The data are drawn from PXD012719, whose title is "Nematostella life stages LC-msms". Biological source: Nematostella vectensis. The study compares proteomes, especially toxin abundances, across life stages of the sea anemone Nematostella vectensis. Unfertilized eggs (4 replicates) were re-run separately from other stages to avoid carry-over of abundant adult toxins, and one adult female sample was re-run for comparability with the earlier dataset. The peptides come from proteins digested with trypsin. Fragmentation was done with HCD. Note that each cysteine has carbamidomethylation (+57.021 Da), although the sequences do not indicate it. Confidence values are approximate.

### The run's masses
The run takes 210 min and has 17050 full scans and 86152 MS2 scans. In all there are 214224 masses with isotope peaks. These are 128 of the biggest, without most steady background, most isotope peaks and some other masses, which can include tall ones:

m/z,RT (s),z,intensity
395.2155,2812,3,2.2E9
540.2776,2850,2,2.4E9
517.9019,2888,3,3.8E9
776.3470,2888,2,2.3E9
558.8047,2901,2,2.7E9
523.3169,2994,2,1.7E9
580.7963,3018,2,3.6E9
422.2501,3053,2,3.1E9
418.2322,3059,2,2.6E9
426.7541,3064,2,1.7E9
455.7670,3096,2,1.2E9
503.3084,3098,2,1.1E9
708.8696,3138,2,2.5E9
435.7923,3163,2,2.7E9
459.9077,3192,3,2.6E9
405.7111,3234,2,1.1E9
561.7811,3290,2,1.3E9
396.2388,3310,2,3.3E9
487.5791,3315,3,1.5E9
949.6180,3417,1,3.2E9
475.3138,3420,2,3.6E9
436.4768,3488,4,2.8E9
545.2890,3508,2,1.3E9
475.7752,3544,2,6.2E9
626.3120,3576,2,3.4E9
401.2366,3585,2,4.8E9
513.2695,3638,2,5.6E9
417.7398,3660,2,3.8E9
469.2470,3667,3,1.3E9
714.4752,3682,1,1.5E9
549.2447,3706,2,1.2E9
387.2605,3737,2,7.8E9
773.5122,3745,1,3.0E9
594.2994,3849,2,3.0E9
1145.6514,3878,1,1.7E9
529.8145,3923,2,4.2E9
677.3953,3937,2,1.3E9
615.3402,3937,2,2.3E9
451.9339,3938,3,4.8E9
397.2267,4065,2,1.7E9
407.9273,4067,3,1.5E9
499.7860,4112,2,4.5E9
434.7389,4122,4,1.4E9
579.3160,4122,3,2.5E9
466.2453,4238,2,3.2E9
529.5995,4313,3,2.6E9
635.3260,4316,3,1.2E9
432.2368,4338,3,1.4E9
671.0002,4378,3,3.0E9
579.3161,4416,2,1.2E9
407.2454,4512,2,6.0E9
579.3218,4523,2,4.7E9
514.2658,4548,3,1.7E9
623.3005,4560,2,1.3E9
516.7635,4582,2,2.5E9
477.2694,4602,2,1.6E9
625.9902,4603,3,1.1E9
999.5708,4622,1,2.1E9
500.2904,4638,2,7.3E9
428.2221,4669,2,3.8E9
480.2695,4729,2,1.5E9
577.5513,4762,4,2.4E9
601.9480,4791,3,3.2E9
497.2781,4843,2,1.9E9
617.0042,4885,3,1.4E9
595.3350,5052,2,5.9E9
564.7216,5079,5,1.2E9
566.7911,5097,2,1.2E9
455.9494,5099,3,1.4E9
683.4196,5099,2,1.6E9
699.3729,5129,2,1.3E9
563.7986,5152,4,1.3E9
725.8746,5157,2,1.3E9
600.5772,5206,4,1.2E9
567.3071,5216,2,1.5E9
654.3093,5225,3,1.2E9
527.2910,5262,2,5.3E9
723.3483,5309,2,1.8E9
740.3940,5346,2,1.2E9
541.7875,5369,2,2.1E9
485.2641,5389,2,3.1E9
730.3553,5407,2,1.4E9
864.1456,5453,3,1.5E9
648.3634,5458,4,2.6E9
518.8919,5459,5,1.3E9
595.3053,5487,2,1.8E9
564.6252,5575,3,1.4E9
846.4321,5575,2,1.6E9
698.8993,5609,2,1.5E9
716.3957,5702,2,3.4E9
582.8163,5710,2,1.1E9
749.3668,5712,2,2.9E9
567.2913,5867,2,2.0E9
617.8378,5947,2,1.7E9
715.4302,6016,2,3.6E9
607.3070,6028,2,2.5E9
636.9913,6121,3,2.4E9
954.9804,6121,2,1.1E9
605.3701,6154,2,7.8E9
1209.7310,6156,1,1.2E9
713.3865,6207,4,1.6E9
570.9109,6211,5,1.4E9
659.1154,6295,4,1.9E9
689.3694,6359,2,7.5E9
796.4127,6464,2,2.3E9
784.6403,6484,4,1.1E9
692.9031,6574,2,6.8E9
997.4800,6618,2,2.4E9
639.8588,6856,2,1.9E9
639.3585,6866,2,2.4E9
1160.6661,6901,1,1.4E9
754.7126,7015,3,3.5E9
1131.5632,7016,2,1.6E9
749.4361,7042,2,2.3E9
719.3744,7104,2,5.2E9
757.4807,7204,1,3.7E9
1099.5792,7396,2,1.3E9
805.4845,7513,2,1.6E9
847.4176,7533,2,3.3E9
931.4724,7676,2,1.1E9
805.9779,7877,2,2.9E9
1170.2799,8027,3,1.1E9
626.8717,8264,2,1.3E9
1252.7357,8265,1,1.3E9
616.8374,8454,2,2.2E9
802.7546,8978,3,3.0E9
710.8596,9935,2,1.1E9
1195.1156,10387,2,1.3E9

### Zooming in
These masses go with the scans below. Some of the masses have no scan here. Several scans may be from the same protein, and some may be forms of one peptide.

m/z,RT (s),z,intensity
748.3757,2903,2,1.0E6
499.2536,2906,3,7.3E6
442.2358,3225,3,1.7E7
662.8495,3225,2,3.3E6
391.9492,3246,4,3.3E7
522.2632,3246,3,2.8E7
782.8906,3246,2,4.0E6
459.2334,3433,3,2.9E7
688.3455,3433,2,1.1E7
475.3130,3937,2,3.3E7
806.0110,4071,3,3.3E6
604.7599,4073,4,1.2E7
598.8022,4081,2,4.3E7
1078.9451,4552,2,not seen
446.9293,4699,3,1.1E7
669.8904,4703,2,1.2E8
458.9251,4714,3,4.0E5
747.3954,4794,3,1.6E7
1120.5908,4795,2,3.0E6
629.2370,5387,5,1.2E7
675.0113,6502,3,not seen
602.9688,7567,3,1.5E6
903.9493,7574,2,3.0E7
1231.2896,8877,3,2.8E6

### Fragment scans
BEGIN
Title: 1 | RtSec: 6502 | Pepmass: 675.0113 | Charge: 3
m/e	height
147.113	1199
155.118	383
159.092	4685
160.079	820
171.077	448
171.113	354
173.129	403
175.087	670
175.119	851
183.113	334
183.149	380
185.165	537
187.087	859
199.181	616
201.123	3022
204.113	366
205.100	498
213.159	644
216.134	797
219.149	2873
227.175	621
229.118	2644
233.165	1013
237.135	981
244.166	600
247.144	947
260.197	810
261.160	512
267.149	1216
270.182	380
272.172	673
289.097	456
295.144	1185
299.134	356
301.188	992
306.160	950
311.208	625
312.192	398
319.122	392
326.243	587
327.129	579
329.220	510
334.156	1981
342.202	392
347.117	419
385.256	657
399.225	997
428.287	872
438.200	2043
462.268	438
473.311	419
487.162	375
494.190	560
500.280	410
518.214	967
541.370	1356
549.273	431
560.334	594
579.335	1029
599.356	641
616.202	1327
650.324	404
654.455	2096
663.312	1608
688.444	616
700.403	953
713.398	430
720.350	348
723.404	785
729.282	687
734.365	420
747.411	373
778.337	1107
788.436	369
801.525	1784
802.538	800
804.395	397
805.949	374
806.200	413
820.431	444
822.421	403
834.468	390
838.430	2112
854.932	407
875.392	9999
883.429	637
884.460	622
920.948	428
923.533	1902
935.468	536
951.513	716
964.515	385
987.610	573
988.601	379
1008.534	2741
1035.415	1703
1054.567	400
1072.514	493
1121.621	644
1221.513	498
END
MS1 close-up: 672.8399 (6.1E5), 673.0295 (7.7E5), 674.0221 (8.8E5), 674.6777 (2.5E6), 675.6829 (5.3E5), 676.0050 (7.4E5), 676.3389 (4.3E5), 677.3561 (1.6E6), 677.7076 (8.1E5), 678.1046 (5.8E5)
Peaks accounted for:
- 147.113: y1
- 159.092: imm W
- 216.134: b2
- 260.197: y2
- 311.208: b3-H2O
- 312.192: b3-NH3
- 326.243: LVL internal
- 327.129: PDN internal
- 329.220: b3
- 428.287: b4
- 438.200: y7++
- 473.311: VLIF internal
- 487.162: CPDN internal
- 518.214: y8++
- 541.370: b5
- 549.273: y4
- 616.202: PDNCE internal
- 654.455: b6
- 663.312: y5
- 729.282: PDNCEI internal
- 778.337: y6
- 801.525: b7
- 875.392: y7
- 987.610: b8
- 1035.415: y8
- 1221.513: y9
Proposed peptides:
1) SKLVLIFWCPDNCEIK at M+1 (99%)
Source protein: ADF-H domain-containing protein (NEMVEDRAFT_v1g236923, A7S4X7)

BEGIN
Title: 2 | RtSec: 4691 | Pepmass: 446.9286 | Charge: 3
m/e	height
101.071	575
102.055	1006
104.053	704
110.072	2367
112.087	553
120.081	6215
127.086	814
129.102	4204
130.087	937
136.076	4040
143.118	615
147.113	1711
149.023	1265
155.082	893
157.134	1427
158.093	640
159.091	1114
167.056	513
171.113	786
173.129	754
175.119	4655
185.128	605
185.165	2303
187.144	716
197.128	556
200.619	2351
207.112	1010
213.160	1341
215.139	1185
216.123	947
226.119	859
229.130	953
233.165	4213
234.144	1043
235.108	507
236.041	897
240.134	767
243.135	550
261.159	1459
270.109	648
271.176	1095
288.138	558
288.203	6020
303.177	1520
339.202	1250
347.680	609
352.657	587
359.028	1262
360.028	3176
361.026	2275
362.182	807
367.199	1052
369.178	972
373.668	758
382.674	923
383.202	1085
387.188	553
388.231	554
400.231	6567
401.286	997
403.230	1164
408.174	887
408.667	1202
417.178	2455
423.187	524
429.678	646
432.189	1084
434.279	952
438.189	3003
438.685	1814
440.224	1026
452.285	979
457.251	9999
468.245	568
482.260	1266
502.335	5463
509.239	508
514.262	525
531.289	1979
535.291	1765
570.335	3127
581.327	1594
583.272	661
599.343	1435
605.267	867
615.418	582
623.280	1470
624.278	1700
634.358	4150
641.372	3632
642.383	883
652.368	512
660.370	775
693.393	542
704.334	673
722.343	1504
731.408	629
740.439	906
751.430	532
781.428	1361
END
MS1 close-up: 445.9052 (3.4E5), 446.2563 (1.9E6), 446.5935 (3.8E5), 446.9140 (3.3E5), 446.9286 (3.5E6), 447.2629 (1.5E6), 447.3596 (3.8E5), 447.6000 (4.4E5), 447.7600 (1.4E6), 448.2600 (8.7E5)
Peaks accounted for:
- 102.055: imm E
- 112.087: imm R-NH3
- 158.093: y1-NH3
- 175.119: y1
- 185.165: a2
- 200.619: y4++
- 213.160: b2
- 226.119: PGA internal
- 229.130: y5++
- 303.177: y3
- 339.202: AIGP internal
- 383.202: y4-NH3
- 387.188: EGTV internal
- 400.231: y4
- 440.224: y5-NH3
- 457.251: y5
- 482.260: b5-H2O
- 570.335: y6
- 581.327: b6-H2O
- 599.343: b6
- 641.372: y7
- 740.439: y8
- 751.430: b8-H2O
Proposed peptides:
1) VLEGTVVAIGPGAR (99%)
Source protein: 10 kDa heat shock protein, mitochondrial (NEMVEDRAFT_v1g178050, A7RHS8)

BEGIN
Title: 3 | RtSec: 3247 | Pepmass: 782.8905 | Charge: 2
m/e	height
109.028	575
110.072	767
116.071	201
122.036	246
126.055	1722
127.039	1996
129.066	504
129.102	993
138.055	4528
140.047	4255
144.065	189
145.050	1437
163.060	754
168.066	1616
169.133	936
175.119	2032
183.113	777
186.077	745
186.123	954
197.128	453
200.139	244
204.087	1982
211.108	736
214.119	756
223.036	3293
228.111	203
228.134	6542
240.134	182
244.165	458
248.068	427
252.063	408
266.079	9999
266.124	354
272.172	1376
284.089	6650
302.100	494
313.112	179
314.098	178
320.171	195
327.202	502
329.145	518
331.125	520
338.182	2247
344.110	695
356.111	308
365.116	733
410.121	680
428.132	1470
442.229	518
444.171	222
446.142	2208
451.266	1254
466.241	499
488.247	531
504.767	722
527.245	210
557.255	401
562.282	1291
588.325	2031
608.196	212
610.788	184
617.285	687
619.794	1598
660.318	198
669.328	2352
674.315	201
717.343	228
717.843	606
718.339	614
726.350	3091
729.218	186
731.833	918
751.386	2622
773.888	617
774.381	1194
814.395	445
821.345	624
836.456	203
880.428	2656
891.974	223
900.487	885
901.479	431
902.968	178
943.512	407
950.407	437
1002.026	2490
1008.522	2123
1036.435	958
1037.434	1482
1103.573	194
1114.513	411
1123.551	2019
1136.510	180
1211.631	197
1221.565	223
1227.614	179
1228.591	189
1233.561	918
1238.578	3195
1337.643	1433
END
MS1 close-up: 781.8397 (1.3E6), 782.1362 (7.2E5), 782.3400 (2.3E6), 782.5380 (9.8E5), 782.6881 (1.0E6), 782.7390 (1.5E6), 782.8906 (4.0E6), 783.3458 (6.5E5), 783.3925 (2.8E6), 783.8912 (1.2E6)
Peaks accounted for:
- 110.072: imm H
- 175.119: y1
- 200.139: a2
- 211.108: b2-NH3
- 228.134: b2
- 320.171: y2-H2O
- 327.202: b3
- 329.145: NVD internal
- 338.182: y2
- 442.229: b4
- 444.171: NVDD internal
- 451.266: y3
- 504.767: y7++
- 557.255: b5
- 562.282: y8++
- 588.325: y4
- 610.788: y9-H2O++
- 619.794: y9++
- 660.318: y10-H2O++
- 669.328: y10++
- 717.343: y11-H2O++
- 717.843: y11-NH3++
- 718.339: y11-NH3++ M+1
- 726.350: y11++
- 751.386: y5
- 773.888: precursor-H2O++
- 774.381: precursor-NH3++
- 814.395: b7
- 880.428: y6
- 1008.522: y7
- 1114.513: b9
- 1123.551: y8
- 1238.578: y9
- 1337.643: y10
Proposed peptides:
1) INVDDKEYHIYR (99%)
Source protein: 10 kDa heat shock protein, mitochondrial (NEMVEDRAFT_v1g178050, A7RHS8)

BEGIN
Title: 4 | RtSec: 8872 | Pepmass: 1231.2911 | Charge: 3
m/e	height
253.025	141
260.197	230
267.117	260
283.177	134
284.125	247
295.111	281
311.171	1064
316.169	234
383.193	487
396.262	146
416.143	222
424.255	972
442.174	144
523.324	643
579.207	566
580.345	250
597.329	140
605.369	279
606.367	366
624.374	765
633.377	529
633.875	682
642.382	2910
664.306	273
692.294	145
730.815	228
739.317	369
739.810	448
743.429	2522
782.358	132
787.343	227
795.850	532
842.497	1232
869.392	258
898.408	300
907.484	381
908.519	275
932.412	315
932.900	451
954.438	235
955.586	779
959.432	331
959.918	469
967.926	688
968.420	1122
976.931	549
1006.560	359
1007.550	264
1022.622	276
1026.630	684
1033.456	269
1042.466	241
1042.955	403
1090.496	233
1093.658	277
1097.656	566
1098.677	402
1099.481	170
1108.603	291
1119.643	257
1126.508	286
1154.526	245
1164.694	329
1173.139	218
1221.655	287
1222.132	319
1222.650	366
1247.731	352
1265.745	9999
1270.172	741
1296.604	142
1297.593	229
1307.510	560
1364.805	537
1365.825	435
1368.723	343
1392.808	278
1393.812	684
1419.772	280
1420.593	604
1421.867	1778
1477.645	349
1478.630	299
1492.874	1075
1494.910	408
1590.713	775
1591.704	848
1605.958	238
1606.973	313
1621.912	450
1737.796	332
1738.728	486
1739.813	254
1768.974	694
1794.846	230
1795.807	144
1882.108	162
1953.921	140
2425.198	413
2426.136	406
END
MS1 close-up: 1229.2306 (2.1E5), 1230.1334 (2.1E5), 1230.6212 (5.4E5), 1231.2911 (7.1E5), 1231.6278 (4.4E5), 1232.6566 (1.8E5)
Peaks accounted for: no assignments
Proposed peptides: unidentified

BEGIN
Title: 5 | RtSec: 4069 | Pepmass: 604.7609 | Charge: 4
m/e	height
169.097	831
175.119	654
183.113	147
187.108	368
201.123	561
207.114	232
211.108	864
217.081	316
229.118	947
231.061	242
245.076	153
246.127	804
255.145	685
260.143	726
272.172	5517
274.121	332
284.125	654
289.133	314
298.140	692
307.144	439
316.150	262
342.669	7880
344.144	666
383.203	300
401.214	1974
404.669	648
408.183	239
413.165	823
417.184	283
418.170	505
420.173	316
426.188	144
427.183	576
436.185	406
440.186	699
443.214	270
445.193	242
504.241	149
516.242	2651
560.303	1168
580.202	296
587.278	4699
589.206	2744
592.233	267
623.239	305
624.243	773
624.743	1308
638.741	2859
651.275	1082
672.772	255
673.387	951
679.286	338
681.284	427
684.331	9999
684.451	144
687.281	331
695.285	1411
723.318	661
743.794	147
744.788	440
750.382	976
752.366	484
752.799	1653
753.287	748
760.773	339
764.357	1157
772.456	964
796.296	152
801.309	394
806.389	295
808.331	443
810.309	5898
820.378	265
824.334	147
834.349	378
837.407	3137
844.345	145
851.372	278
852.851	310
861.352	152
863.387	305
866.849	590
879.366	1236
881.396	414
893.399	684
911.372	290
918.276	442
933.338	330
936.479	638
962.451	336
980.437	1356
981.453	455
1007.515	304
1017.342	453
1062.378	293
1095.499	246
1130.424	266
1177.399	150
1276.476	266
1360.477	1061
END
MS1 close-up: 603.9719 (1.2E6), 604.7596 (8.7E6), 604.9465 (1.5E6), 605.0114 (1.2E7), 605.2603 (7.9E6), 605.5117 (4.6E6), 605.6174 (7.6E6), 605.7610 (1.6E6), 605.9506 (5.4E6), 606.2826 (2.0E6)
Peaks accounted for:
- 169.097: PA internal
- 175.119: y1
- 201.123: LD-CO internal
- 217.081: ED-CO internal
- 229.118: LD internal
- 231.061: DD internal
- 245.076: ED internal
- 255.145: y2-NH3
- 260.143: b2
- 272.172: y2
- 284.125: PAD internal
- 289.133: KC internal
- 342.669: y6++
- 344.144: EDV internal
- 383.203: y3-H2O
- 401.214: y3
- 413.165: PADE internal
- 420.173: b3
- 443.214: DVLD internal
- 516.242: y4
- 580.202: b9-H2O++
- 587.278: y5
- 589.206: b9++
- 638.741: b10++
- 684.331: y6
- 695.285: b11++
- 743.794: b12-H2O++
- 752.799: b12++
- 801.309: b13-H2O++
- 810.309: b13++
- 866.849: b14++
- 933.338: b7
- 1062.378: b8
- 1177.399: b9
- 1276.476: b10
Proposed peptides:
1) MKCECSHEDVLDDLPADEPR (99%)
Source protein: ADF-H domain-containing protein (NEMVEDRAFT_v1g236923, A7S4X7)

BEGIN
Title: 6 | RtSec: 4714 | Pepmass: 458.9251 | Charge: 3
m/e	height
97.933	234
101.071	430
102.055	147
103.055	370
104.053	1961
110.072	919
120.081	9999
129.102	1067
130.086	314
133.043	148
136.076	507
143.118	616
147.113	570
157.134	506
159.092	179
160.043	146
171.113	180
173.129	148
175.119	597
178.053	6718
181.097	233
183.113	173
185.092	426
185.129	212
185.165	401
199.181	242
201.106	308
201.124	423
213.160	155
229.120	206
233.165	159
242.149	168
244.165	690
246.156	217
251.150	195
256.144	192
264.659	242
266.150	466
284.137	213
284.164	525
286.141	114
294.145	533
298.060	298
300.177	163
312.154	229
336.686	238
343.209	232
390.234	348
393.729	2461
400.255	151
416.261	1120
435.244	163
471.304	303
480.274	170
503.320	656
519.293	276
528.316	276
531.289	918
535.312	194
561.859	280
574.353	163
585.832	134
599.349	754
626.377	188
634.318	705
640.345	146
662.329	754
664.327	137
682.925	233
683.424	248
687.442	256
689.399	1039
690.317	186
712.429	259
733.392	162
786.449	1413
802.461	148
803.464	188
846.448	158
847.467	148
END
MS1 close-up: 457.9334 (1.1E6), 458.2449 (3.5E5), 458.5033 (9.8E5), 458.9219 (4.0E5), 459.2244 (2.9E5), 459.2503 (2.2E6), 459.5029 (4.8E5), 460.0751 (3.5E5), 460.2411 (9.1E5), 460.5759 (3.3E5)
Peaks accounted for:
- 101.071: imm Q
- 104.053: imm M
- 175.119: y1
- 183.113: b2-NH3
- 246.156: y2
- 256.144: b5-NH3++
- 264.659: b5++
- 266.150: y5++
- 284.164: b3-NH3
- 300.177: b6++
- 400.255: b4
- 416.261: y4
- 528.316: b5
- 531.289: y5
- 599.349: b6
- 662.329: y6
- 712.429: b7
- 846.448: y8
Proposed peptides:
1) KATVQALMDGLAR at M+1 (99%)
Source protein: Uncharacterized protein (NEMVEDRAFT_v1g240796, A7RUK0)

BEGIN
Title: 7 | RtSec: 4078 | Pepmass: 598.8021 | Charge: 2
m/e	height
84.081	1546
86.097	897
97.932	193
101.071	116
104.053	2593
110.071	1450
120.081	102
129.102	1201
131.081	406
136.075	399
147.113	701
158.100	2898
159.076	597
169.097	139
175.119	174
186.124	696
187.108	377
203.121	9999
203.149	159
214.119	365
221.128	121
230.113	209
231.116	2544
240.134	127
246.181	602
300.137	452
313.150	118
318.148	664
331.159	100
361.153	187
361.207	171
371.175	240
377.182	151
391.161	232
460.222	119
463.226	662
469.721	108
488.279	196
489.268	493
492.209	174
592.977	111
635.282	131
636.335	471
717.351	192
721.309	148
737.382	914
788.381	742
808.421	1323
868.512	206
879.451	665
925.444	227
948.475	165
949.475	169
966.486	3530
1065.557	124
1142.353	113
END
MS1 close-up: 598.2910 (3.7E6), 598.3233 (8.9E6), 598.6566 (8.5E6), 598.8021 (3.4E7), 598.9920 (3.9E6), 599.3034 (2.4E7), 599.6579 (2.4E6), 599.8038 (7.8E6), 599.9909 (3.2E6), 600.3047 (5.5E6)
Peaks accounted for:
- 84.081: imm K-NH3
- 101.071: imm Q
- 104.053: imm M
- 120.081: imm F
- 129.102: y1-H2O
- 131.081: SA-CO internal
- 147.113: y1
- 159.076: SA internal
- 169.097: VS-H2O internal
- 187.108: VS internal
- 203.121: a2
- 230.113: SAA internal
- 231.116: b2
- 246.181: y2
- 300.137: b3-H2O
- 318.148: b3
- 331.159: SAAT internal
- 361.207: y3
- 371.175: b4-H2O
- 377.182: TFQ internal
- 391.161: FQD internal
- 460.222: b5
- 489.268: y4
- 492.209: TFQD internal
- 636.335: y5
- 737.382: y6
- 808.421: y7
- 879.451: y8
- 948.475: y9-H2O
- 949.475: y9-H2O M+1
- 966.486: y9
- 1065.557: y10
Proposed peptides:
1) MVSAATFQDVK (99%)
Source protein: ADF-H domain-containing protein (NEMVEDRAFT_v1g236923, A7S4X7)

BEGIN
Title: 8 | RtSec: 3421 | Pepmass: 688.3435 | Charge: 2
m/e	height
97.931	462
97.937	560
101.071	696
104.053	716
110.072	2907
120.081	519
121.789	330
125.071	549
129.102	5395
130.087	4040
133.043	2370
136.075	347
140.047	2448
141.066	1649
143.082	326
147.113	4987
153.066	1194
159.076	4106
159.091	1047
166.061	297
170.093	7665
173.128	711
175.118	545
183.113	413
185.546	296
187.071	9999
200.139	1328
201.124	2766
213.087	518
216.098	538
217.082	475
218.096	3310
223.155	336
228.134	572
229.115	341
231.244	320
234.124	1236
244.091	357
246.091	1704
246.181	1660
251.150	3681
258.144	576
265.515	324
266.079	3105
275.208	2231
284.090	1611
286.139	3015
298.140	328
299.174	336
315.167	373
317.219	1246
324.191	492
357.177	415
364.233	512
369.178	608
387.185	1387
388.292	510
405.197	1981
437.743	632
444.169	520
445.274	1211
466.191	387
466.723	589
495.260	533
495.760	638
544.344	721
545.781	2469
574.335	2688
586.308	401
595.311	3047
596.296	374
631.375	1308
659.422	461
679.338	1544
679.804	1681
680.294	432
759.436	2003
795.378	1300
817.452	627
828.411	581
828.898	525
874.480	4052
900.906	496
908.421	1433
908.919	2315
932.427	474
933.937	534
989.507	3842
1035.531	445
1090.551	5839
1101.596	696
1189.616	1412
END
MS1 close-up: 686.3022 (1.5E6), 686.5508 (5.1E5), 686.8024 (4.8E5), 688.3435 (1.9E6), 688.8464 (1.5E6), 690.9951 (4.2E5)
Peaks accounted for:
- 129.102: y1-H2O
- 130.087: y1-NH3
- 147.113: y1
- 159.076: a2
- 159.091: imm W
- 173.128: VT-CO internal
- 183.113: VT-H2O internal
- 187.071: b2
- 201.124: VT internal
- 216.098: NE-CO internal
- 217.082: TD internal
- 244.091: NE internal
- 258.144: a3
- 275.208: y2
- 286.139: b3
- 357.177: NEI internal
- 369.178: b4-H2O
- 387.185: b4
- 388.292: y3
- 437.743: y7++
- 495.260: y8++
- 495.760: y8++ M+1
- 545.781: y9++
- 586.308: y10-H2O++
- 595.311: y10++
- 631.375: y5
- 679.338: precursor-H2O++
- 817.452: y6
- 874.480: y7
- 989.507: y8
- 1090.551: y9
- 1189.616: y10
Proposed peptides:
1) GEVTDGWNEIKK (99%)
Source protein: ADF-H domain-containing protein (NEMVEDRAFT_v1g236923, A7S4X7)

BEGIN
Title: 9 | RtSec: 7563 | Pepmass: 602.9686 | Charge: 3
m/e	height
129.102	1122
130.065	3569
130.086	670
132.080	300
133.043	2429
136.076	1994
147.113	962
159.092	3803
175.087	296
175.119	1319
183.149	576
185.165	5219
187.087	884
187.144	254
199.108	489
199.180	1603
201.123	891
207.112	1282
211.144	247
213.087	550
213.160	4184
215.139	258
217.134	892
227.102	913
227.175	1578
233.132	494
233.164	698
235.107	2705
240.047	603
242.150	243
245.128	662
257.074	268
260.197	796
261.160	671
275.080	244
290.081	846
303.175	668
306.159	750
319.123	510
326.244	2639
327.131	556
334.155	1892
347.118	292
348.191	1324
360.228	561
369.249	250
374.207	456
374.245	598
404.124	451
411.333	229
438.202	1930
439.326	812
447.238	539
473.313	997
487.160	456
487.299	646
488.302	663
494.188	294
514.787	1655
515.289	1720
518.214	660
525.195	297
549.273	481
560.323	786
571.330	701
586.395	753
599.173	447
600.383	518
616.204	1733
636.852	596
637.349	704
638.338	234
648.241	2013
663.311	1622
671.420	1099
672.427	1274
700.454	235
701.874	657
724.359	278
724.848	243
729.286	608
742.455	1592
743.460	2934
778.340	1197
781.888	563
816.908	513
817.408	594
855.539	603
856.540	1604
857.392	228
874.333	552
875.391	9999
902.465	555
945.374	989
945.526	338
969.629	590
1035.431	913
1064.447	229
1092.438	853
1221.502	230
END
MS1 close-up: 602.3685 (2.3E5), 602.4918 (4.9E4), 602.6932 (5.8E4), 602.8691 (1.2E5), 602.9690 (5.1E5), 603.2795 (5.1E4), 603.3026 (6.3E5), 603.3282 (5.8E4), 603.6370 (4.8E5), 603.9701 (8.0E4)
Peaks accounted for:
- 129.102: y1-H2O
- 130.086: y1-NH3
- 133.043: imm C(cam)
- 147.113: y1
- 159.092: imm W
- 185.165: a2
- 213.160: b2
- 260.197: y2
- 326.244: b3
- 327.131: PDN internal
- 374.245: LIF internal
- 404.124: NCE internal
- 411.333: a4
- 438.202: y7++
- 439.326: b4
- 447.238: IFW internal
- 473.313: VLIF internal
- 487.160: CPDN internal
- 494.188: FWC internal
- 518.214: y8++
- 549.273: y4
- 560.323: LIFW internal
- 586.395: b5
- 616.204: PDNCE internal
- 663.311: y5
- 729.286: PDNCEI internal
- 778.340: y6
- 857.392: y7-H2O
- 875.391: y7
- 1035.431: y8
- 1221.502: y9
Proposed peptides:
1) LVLIFWCPDNCEIK (99%)
Source protein: ADF-H domain-containing protein (NEMVEDRAFT_v1g236923, A7S4X7)

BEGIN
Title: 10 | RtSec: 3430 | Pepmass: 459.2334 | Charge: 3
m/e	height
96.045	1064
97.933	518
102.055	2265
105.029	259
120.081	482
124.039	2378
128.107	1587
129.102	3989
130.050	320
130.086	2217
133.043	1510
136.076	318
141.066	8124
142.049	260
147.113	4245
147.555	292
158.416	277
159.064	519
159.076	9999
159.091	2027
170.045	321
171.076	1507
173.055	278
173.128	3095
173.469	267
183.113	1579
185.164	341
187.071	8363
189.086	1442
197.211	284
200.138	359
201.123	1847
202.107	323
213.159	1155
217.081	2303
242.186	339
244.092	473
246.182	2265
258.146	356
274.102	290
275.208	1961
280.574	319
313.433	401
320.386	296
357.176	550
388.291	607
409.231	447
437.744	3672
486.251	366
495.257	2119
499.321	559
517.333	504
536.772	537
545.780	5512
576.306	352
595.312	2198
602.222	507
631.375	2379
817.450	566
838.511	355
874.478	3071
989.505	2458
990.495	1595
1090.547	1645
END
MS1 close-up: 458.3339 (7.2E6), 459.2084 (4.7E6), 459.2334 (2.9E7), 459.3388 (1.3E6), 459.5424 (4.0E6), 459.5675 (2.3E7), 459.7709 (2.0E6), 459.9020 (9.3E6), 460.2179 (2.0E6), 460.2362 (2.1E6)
Same neutral mass as scan 8, at another charge and at about the same time. The peaks in common include that scan's y6, y7, y7++, y8, y8++, y9, y9++ and y10++.
Peaks accounted for:
- 102.055: imm E
- 129.102: y1-H2O
- 130.086: y1-NH3
- 147.113: y1
- 159.076: a2
- 159.091: imm W
- 173.055: DG internal
- 173.128: VT-CO internal
- 183.113: VT-H2O internal
- 187.071: b2
- 189.086: TD-CO internal
- 201.123: VT internal
- 217.081: TD internal
- 242.186: IK internal
- 244.092: NE internal
- 258.146: a3
- 274.102: TDG internal
- 275.208: y2
- 357.176: NEI internal
- 388.291: y3
- 409.231: y6++
- 437.744: y7++
- 486.251: y8-H2O++
- 495.257: y8++
- 499.321: y4-H2O
- 517.333: y4
- 536.772: y9-H2O++
- 545.780: y9++
- 595.312: y10++
- 631.375: y5
- 817.450: y6
- 874.478: y7
- 989.505: y8
- 1090.547: y9
Proposed peptides:
1) GEVTDGWNEIKK (99%)
Source protein: ADF-H domain-containing protein (NEMVEDRAFT_v1g236923, A7S4X7)

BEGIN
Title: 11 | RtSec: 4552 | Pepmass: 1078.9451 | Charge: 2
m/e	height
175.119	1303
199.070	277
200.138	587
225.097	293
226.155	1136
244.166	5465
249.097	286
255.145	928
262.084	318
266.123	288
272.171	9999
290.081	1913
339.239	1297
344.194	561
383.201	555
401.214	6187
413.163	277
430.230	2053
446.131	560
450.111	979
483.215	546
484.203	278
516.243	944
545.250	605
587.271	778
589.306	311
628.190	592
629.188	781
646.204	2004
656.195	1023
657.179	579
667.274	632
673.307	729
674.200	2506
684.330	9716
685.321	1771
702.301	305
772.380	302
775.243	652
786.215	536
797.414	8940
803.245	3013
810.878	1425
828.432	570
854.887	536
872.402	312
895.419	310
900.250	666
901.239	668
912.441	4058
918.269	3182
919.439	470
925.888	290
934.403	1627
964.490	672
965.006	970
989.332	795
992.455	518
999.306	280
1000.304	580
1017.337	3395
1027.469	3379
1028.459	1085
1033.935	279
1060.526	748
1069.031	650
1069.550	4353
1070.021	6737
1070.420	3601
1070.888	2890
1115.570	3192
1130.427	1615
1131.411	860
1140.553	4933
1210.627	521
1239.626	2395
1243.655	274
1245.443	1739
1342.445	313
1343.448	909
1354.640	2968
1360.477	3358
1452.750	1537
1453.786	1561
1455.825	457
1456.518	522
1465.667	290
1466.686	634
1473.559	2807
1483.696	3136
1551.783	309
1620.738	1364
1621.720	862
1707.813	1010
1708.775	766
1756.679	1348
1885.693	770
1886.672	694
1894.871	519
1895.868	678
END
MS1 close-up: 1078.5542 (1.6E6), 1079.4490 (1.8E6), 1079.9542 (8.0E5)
Against scan 5, the neutral mass is about 259.14 Da lighter. Shared peaks include scan 5's y1, y2, y3, y4, y5 and y6. Shifted by that mass: scan 5's b7 to 674.200 (b5 here), b8 to 803.245 (b6 here), b9 to 918.269 (b7 here), b10 to 1017.337 (b8 here).
Peaks accounted for:
- 175.119: y1
- 225.097: SH internal
- 255.145: y2-NH3
- 262.084: a2
- 272.171: y2
- 290.081: b2
- 383.201: y3-H2O
- 401.214: y3
- 413.163: PADE internal
- 450.111: b3
- 516.243: y4
- 587.271: y5
- 646.204: a5
- 656.195: b5-H2O
- 674.200: b5
- 684.330: y6
- 797.414: y7
- 803.245: b6
- 810.878: y14++
- 895.419: y8-NH3
- 900.250: b7-H2O
- 912.441: y8
- 918.269: b7
- 925.888: y16-NH3++
- 934.403: y16++
- 1017.337: b8
- 1027.469: y9
- 1070.420: precursor-NH3++
- 1130.427: b9
- 1140.553: y10
- 1239.626: y11
- 1245.443: b10
- 1354.640: y12
- 1360.477: b11
- 1465.667: y13-H2O
- 1473.559: b12
- 1483.696: y13
- 1620.738: y14
- 1756.679: b15
Proposed peptides:
1) CECSHEDVLDDLPADEPR (99%)
Source protein: ADF-H domain-containing protein (NEMVEDRAFT_v1g236923, A7S4X7)

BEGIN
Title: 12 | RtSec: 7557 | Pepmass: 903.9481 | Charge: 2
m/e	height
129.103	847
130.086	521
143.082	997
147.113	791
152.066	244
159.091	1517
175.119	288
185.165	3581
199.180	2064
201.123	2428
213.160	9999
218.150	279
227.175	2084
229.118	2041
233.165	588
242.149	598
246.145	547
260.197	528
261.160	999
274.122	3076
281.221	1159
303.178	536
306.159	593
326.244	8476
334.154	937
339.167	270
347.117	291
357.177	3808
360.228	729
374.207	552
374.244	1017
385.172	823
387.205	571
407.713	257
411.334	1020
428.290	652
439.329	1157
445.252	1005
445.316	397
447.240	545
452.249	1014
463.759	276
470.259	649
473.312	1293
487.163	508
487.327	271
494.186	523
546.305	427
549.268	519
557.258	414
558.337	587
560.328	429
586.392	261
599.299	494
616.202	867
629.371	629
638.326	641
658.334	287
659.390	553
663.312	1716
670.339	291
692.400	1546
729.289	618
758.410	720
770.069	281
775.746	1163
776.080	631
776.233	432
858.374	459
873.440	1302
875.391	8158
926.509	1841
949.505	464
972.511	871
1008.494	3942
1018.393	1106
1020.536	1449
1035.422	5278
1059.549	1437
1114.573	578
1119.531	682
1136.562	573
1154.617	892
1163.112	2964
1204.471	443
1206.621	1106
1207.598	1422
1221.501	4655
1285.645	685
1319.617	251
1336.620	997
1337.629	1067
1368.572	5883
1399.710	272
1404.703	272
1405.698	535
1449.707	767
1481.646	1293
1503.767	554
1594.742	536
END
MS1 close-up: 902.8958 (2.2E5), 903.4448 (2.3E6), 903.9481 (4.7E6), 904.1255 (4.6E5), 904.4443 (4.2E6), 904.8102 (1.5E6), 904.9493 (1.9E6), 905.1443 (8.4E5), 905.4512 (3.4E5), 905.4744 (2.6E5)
The same neutral mass as scan 9, at another charge and at about the same time. Shared peaks include scan 9's b5, y1, y2, y4, y5, y7, y8 and y9.
Peaks accounted for:
- 129.103: y1-H2O
- 130.086: y1-NH3
- 147.113: y1
- 159.091: imm W
- 185.165: a2
- 199.180: LI-CO internal
- 213.160: b2
- 227.175: LI internal
- 233.165: IF-CO internal
- 260.197: y2
- 261.160: IF internal
- 306.159: FW-CO internal
- 326.244: b3
- 334.154: FW internal
- 347.117: WC internal
- 374.244: LIF internal
- 411.334: a4
- 439.329: b4
- 447.240: IFW internal
- 473.312: VLIF internal
- 487.163: CPDN internal
- 494.186: FWC internal
- 549.268: y4
- 586.392: b5
- 616.202: PDNCE internal
- 663.312: y5
- 729.289: PDNCEI internal
- 875.391: y7
- 1018.393: y8-NH3
- 1035.422: y8
- 1204.471: y9-NH3
- 1221.501: y9
- 1368.572: y10
- 1481.646: y11
- 1594.742: y12
Proposed peptides:
1) LVLIFWCPDNCEIK (99%)
Source protein: ADF-H domain-containing protein (NEMVEDRAFT_v1g236923, A7S4X7)

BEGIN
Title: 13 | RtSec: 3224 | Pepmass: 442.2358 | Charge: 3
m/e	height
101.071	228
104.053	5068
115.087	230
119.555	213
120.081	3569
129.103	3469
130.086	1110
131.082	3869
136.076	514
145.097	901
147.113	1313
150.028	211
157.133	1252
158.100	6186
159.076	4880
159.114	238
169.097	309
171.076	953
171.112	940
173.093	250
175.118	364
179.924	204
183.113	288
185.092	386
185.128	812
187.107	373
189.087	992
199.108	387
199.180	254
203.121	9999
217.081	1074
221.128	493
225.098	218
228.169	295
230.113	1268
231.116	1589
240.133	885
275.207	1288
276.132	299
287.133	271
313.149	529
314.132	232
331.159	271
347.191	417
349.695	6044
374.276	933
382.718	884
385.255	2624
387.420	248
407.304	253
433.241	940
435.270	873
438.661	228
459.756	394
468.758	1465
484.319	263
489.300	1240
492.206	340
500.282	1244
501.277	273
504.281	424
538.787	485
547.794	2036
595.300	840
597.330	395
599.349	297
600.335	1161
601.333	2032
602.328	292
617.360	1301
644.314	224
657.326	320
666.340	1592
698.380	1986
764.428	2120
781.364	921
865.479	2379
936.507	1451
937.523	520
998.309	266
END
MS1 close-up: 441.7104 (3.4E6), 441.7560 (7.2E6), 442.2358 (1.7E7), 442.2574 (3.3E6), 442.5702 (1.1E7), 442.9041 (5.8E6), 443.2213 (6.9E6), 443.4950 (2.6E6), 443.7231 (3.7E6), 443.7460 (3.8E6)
Relative to scan 7, this peptide measures about 128.10 Da heavier. Shared peaks include scan 7's b2 and y1. Moved by the same mass: scan 7's y2 to 374.276 (y3 here), y3 to 489.300 (y4 here), y4 to 617.360 (y5 here), y5 to 764.428 (y6 here), y6 to 865.479 (y7 here).
Peaks accounted for:
- 101.071: imm Q
- 104.053: imm M
- 120.081: imm F
- 129.103: y1-H2O
- 130.086: y1-NH3
- 131.082: SA-CO internal
- 145.097: AT-CO internal
- 147.113: y1
- 159.076: SA internal
- 159.114: VS-CO internal
- 169.097: VS-H2O internal
- 173.093: AT internal
- 187.107: VS internal
- 203.121: a2
- 228.169: VK internal
- 230.113: SAA internal
- 231.116: b2
- 275.207: y2
- 276.132: FQ internal
- 331.159: SAAT internal
- 374.276: y3
- 382.718: y6++
- 433.241: y7++
- 459.756: y8-H2O++
- 468.758: y8++
- 489.300: y4
- 492.206: TFQD internal
- 504.281: y9++
- 538.787: y10-H2O++
- 547.794: y10++
- 597.330: y11++
- 599.349: y5-H2O
- 600.335: y5-NH3
- 617.360: y5
- 764.428: y6
- 865.479: y7
- 936.507: y8
Proposed peptides:
1) MVSAATFQDVKK (99%)
Source protein: ADF-H domain-containing protein (NEMVEDRAFT_v1g236923, A7S4X7)

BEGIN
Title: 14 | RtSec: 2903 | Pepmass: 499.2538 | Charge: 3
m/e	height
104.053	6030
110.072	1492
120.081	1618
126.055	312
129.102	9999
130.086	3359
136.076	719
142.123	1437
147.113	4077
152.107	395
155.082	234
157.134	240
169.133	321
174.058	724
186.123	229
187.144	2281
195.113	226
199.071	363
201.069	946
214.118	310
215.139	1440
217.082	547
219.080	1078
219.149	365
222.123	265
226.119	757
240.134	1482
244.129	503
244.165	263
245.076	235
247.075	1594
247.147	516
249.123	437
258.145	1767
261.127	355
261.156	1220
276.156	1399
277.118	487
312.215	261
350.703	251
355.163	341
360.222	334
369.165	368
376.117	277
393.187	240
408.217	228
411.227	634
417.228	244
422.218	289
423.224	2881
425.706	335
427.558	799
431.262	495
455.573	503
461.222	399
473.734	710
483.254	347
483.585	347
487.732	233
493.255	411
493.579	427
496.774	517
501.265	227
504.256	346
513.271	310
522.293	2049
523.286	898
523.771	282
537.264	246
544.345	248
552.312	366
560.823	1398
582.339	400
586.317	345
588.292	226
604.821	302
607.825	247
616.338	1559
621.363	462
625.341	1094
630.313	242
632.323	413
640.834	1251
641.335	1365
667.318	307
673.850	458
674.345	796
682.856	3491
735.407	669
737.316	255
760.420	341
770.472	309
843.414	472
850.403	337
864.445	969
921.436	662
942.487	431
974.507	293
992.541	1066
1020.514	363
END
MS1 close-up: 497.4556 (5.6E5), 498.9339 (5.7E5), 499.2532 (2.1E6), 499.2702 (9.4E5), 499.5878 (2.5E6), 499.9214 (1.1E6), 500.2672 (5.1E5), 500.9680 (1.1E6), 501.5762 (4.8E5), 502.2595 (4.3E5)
Peaks accounted for:
- 104.053: imm M
- 120.081: imm F
- 129.102: y1-H2O
- 130.086: y1-NH3
- 147.113: y1
- 186.123: NV-CO internal
- 214.118: NV internal
- 217.082: DE-CO internal
- 219.080: a2
- 245.076: DE internal
- 247.075: b2
- 249.123: FE-CO internal
- 258.145: y2-H2O
- 276.156: y2
- 277.118: FE internal
- 376.117: b3
- 417.228: y10+++
- 423.224: y3
- 455.573: y11+++
- 487.732: b8++
- 493.255: precursor-H2O+++
- 493.579: precursor-NH3+++
- 496.774: y8++
- 501.265: DEKK internal
- 522.293: y4
- 537.264: b9++
- 552.312: y9-NH3++
- 560.823: y9++
- 616.338: y10-H2O++
- 621.363: y5
- 625.341: y10++
- 673.850: y11-H2O++
- 674.345: y11-NH3++
- 682.856: y11++
- 735.407: y6
- 864.445: y7
- 992.541: y8
Proposed peptides:
1) MDEKKENVVFEK (99%)
Source protein: ADF-H domain-containing protein (NEMVEDRAFT_v1g236923, A7S4X7)

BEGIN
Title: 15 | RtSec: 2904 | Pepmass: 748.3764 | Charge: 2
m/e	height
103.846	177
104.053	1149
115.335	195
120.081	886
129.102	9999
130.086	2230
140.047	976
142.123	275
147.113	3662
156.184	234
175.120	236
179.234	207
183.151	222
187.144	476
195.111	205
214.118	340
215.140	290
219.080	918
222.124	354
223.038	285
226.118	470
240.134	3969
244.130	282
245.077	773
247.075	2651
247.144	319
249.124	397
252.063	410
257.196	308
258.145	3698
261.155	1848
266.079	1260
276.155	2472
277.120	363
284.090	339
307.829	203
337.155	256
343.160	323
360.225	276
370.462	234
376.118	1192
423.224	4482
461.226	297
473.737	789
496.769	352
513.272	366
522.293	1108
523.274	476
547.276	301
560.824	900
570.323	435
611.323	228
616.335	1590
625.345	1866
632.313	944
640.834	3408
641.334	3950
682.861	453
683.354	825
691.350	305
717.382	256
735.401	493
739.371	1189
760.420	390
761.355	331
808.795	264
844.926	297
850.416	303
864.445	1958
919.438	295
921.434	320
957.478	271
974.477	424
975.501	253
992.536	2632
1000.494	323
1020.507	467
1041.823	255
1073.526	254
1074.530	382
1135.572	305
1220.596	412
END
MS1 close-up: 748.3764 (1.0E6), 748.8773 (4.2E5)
Same neutral mass as scan 14, at another charge and at about the same time. The peaks in common include scan 14's y4, y6, y7, y8, y8++, y9++, y10++ and y11++.
Peaks accounted for:
- 104.053: imm M
- 120.081: imm F
- 129.102: y1-H2O
- 130.086: y1-NH3
- 147.113: y1
- 214.118: NV internal
- 219.080: a2
- 245.077: DE internal
- 247.075: b2
- 247.144: VF internal
- 249.124: FE-CO internal
- 257.196: KK internal
- 258.145: y2-H2O
- 276.155: y2
- 277.120: FE internal
- 343.160: ENV internal
- 376.118: b3
- 423.224: y3
- 496.769: y8++
- 522.293: y4
- 560.824: y9++
- 616.335: y10-H2O++
- 625.345: y10++
- 632.313: b5
- 682.861: y11++
- 717.382: y6-H2O
- 735.401: y6
- 739.371: precursor-H2O++
- 761.355: b6
- 864.445: y7
- 974.477: b8
- 975.501: y8-NH3
- 992.536: y8
- 1073.526: b9
- 1220.596: b10
Proposed peptides:
1) MDEKKENVVFEK (99%)
Source protein: ADF-H domain-containing protein (NEMVEDRAFT_v1g236923, A7S4X7)

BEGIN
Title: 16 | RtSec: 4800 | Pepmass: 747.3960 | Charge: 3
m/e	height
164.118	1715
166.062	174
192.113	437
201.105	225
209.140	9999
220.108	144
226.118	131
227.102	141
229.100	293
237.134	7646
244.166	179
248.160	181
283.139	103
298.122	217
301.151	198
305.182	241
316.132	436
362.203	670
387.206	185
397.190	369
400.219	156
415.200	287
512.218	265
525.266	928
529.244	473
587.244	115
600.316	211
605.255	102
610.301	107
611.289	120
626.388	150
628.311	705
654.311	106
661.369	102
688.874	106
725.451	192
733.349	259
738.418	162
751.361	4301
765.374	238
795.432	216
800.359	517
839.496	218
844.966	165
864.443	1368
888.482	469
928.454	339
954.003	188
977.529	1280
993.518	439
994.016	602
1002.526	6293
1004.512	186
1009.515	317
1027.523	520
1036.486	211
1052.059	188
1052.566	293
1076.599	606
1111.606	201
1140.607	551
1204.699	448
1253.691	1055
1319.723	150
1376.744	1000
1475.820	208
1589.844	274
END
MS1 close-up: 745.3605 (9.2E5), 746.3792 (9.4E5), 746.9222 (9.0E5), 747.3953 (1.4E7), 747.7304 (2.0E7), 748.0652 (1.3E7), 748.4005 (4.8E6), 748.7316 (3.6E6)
Peaks accounted for:
- 201.105: PM-CO internal
- 209.140: a2
- 227.102: PE internal
- 229.100: PM internal
- 237.134: b2
- 248.160: y2
- 283.139: SVN-H2O internal
- 298.122: PMS-H2O internal
- 301.151: SVN internal
- 305.182: y3
- 316.132: PMS internal
- 362.203: y4
- 400.219: SVNV internal
- 415.200: VPMS internal
- 525.266: y5
- 529.244: PMSVN internal
- 605.255: PEYGGT internal
- 628.311: PMSVNV internal
- 654.311: y6
- 688.874: b13++
- 733.349: y7-H2O
- 738.418: y14++
- 751.361: y7
- 765.374: b7
- 795.432: y15++
- 844.966: y16++
- 864.443: b8
- 888.482: y17++
- 954.003: y18++
- 977.529: y9
- 993.518: y19-H2O++
- 994.016: y19-NH3++
- 1002.526: y19++
- 1036.486: b10
- 1052.059: y20++
- 1052.566: y20++ M+1
- 1076.599: y10
- 1204.699: y11
- 1319.723: y12
- 1376.744: b13
- 1475.820: y14
- 1589.844: y15
Proposed peptides:
1) HVPMSVNVGDKVLLPEYGGTK (99%)
Source protein: 10 kDa heat shock protein, mitochondrial (NEMVEDRAFT_v1g178050, A7RHS8)

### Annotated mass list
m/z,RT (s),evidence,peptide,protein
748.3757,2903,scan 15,MDEKKENVVFEK,ADF-H domain-containing protein (A7S4X7)
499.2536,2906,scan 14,MDEKKENVVFEK,ADF-H domain-containing protein (A7S4X7)
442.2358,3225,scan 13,MVSAATFQDVKK,ADF-H domain-containing protein (A7S4X7)
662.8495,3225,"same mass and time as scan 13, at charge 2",MVSAATFQDVKK,ADF-H domain-containing protein (A7S4X7)
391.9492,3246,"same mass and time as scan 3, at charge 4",INVDDKEYHIYR,"10 kDa heat shock protein, mitochondrial (A7RHS8)"
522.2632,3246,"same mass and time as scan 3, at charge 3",INVDDKEYHIYR,"10 kDa heat shock protein, mitochondrial (A7RHS8)"
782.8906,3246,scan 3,INVDDKEYHIYR,"10 kDa heat shock protein, mitochondrial (A7RHS8)"
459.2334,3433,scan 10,GEVTDGWNEIKK,ADF-H domain-containing protein (A7S4X7)
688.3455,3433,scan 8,GEVTDGWNEIKK,ADF-H domain-containing protein (A7S4X7)
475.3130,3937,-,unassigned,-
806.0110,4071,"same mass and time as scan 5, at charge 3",MKCECSHEDVLDDLPADEPR,ADF-H domain-containing protein (A7S4X7)
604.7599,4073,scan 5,MKCECSHEDVLDDLPADEPR,ADF-H domain-containing protein (A7S4X7)
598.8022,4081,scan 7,MVSAATFQDVK,ADF-H domain-containing protein (A7S4X7)
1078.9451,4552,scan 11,CECSHEDVLDDLPADEPR,ADF-H domain-containing protein (A7S4X7)
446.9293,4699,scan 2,VLEGTVVAIGPGAR,"10 kDa heat shock protein, mitochondrial (A7RHS8)"
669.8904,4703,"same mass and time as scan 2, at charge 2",VLEGTVVAIGPGAR,"10 kDa heat shock protein, mitochondrial (A7RHS8)"
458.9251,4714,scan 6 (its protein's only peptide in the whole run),KATVQALMDGLAR at M+1,Uncharacterized protein (A7RUK0) (rests on one peptide)
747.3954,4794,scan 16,HVPMSVNVGDKVLLPEYGGTK,"10 kDa heat shock protein, mitochondrial (A7RHS8)"
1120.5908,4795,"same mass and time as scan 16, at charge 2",HVPMSVNVGDKVLLPEYGGTK,"10 kDa heat shock protein, mitochondrial (A7RHS8)"
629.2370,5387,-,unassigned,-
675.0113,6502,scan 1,SKLVLIFWCPDNCEIK at M+1,ADF-H domain-containing protein (A7S4X7)
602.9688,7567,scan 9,LVLIFWCPDNCEIK,ADF-H domain-containing protein (A7S4X7)
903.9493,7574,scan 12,LVLIFWCPDNCEIK,ADF-H domain-containing protein (A7S4X7)
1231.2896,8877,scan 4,unassigned,-

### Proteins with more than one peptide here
- Scans 1, 5, 7, 8, 9, 10, 11, 12, 13, 14 and 15: 8 peptides of ADF-H domain-containing protein (NEMVEDRAFT_v1g236923, A7S4X7). These scans cover residues 8-19, 31-42, 45-64, 81-96 and 99-110 of its 140 residues.
- Scans 2, 3 and 16: 3 peptides of 10 kDa heat shock protein, mitochondrial (NEMVEDRAFT_v1g178050, A7RHS8). These scans cover residues 40-53 and 59-91 of its 102 residues.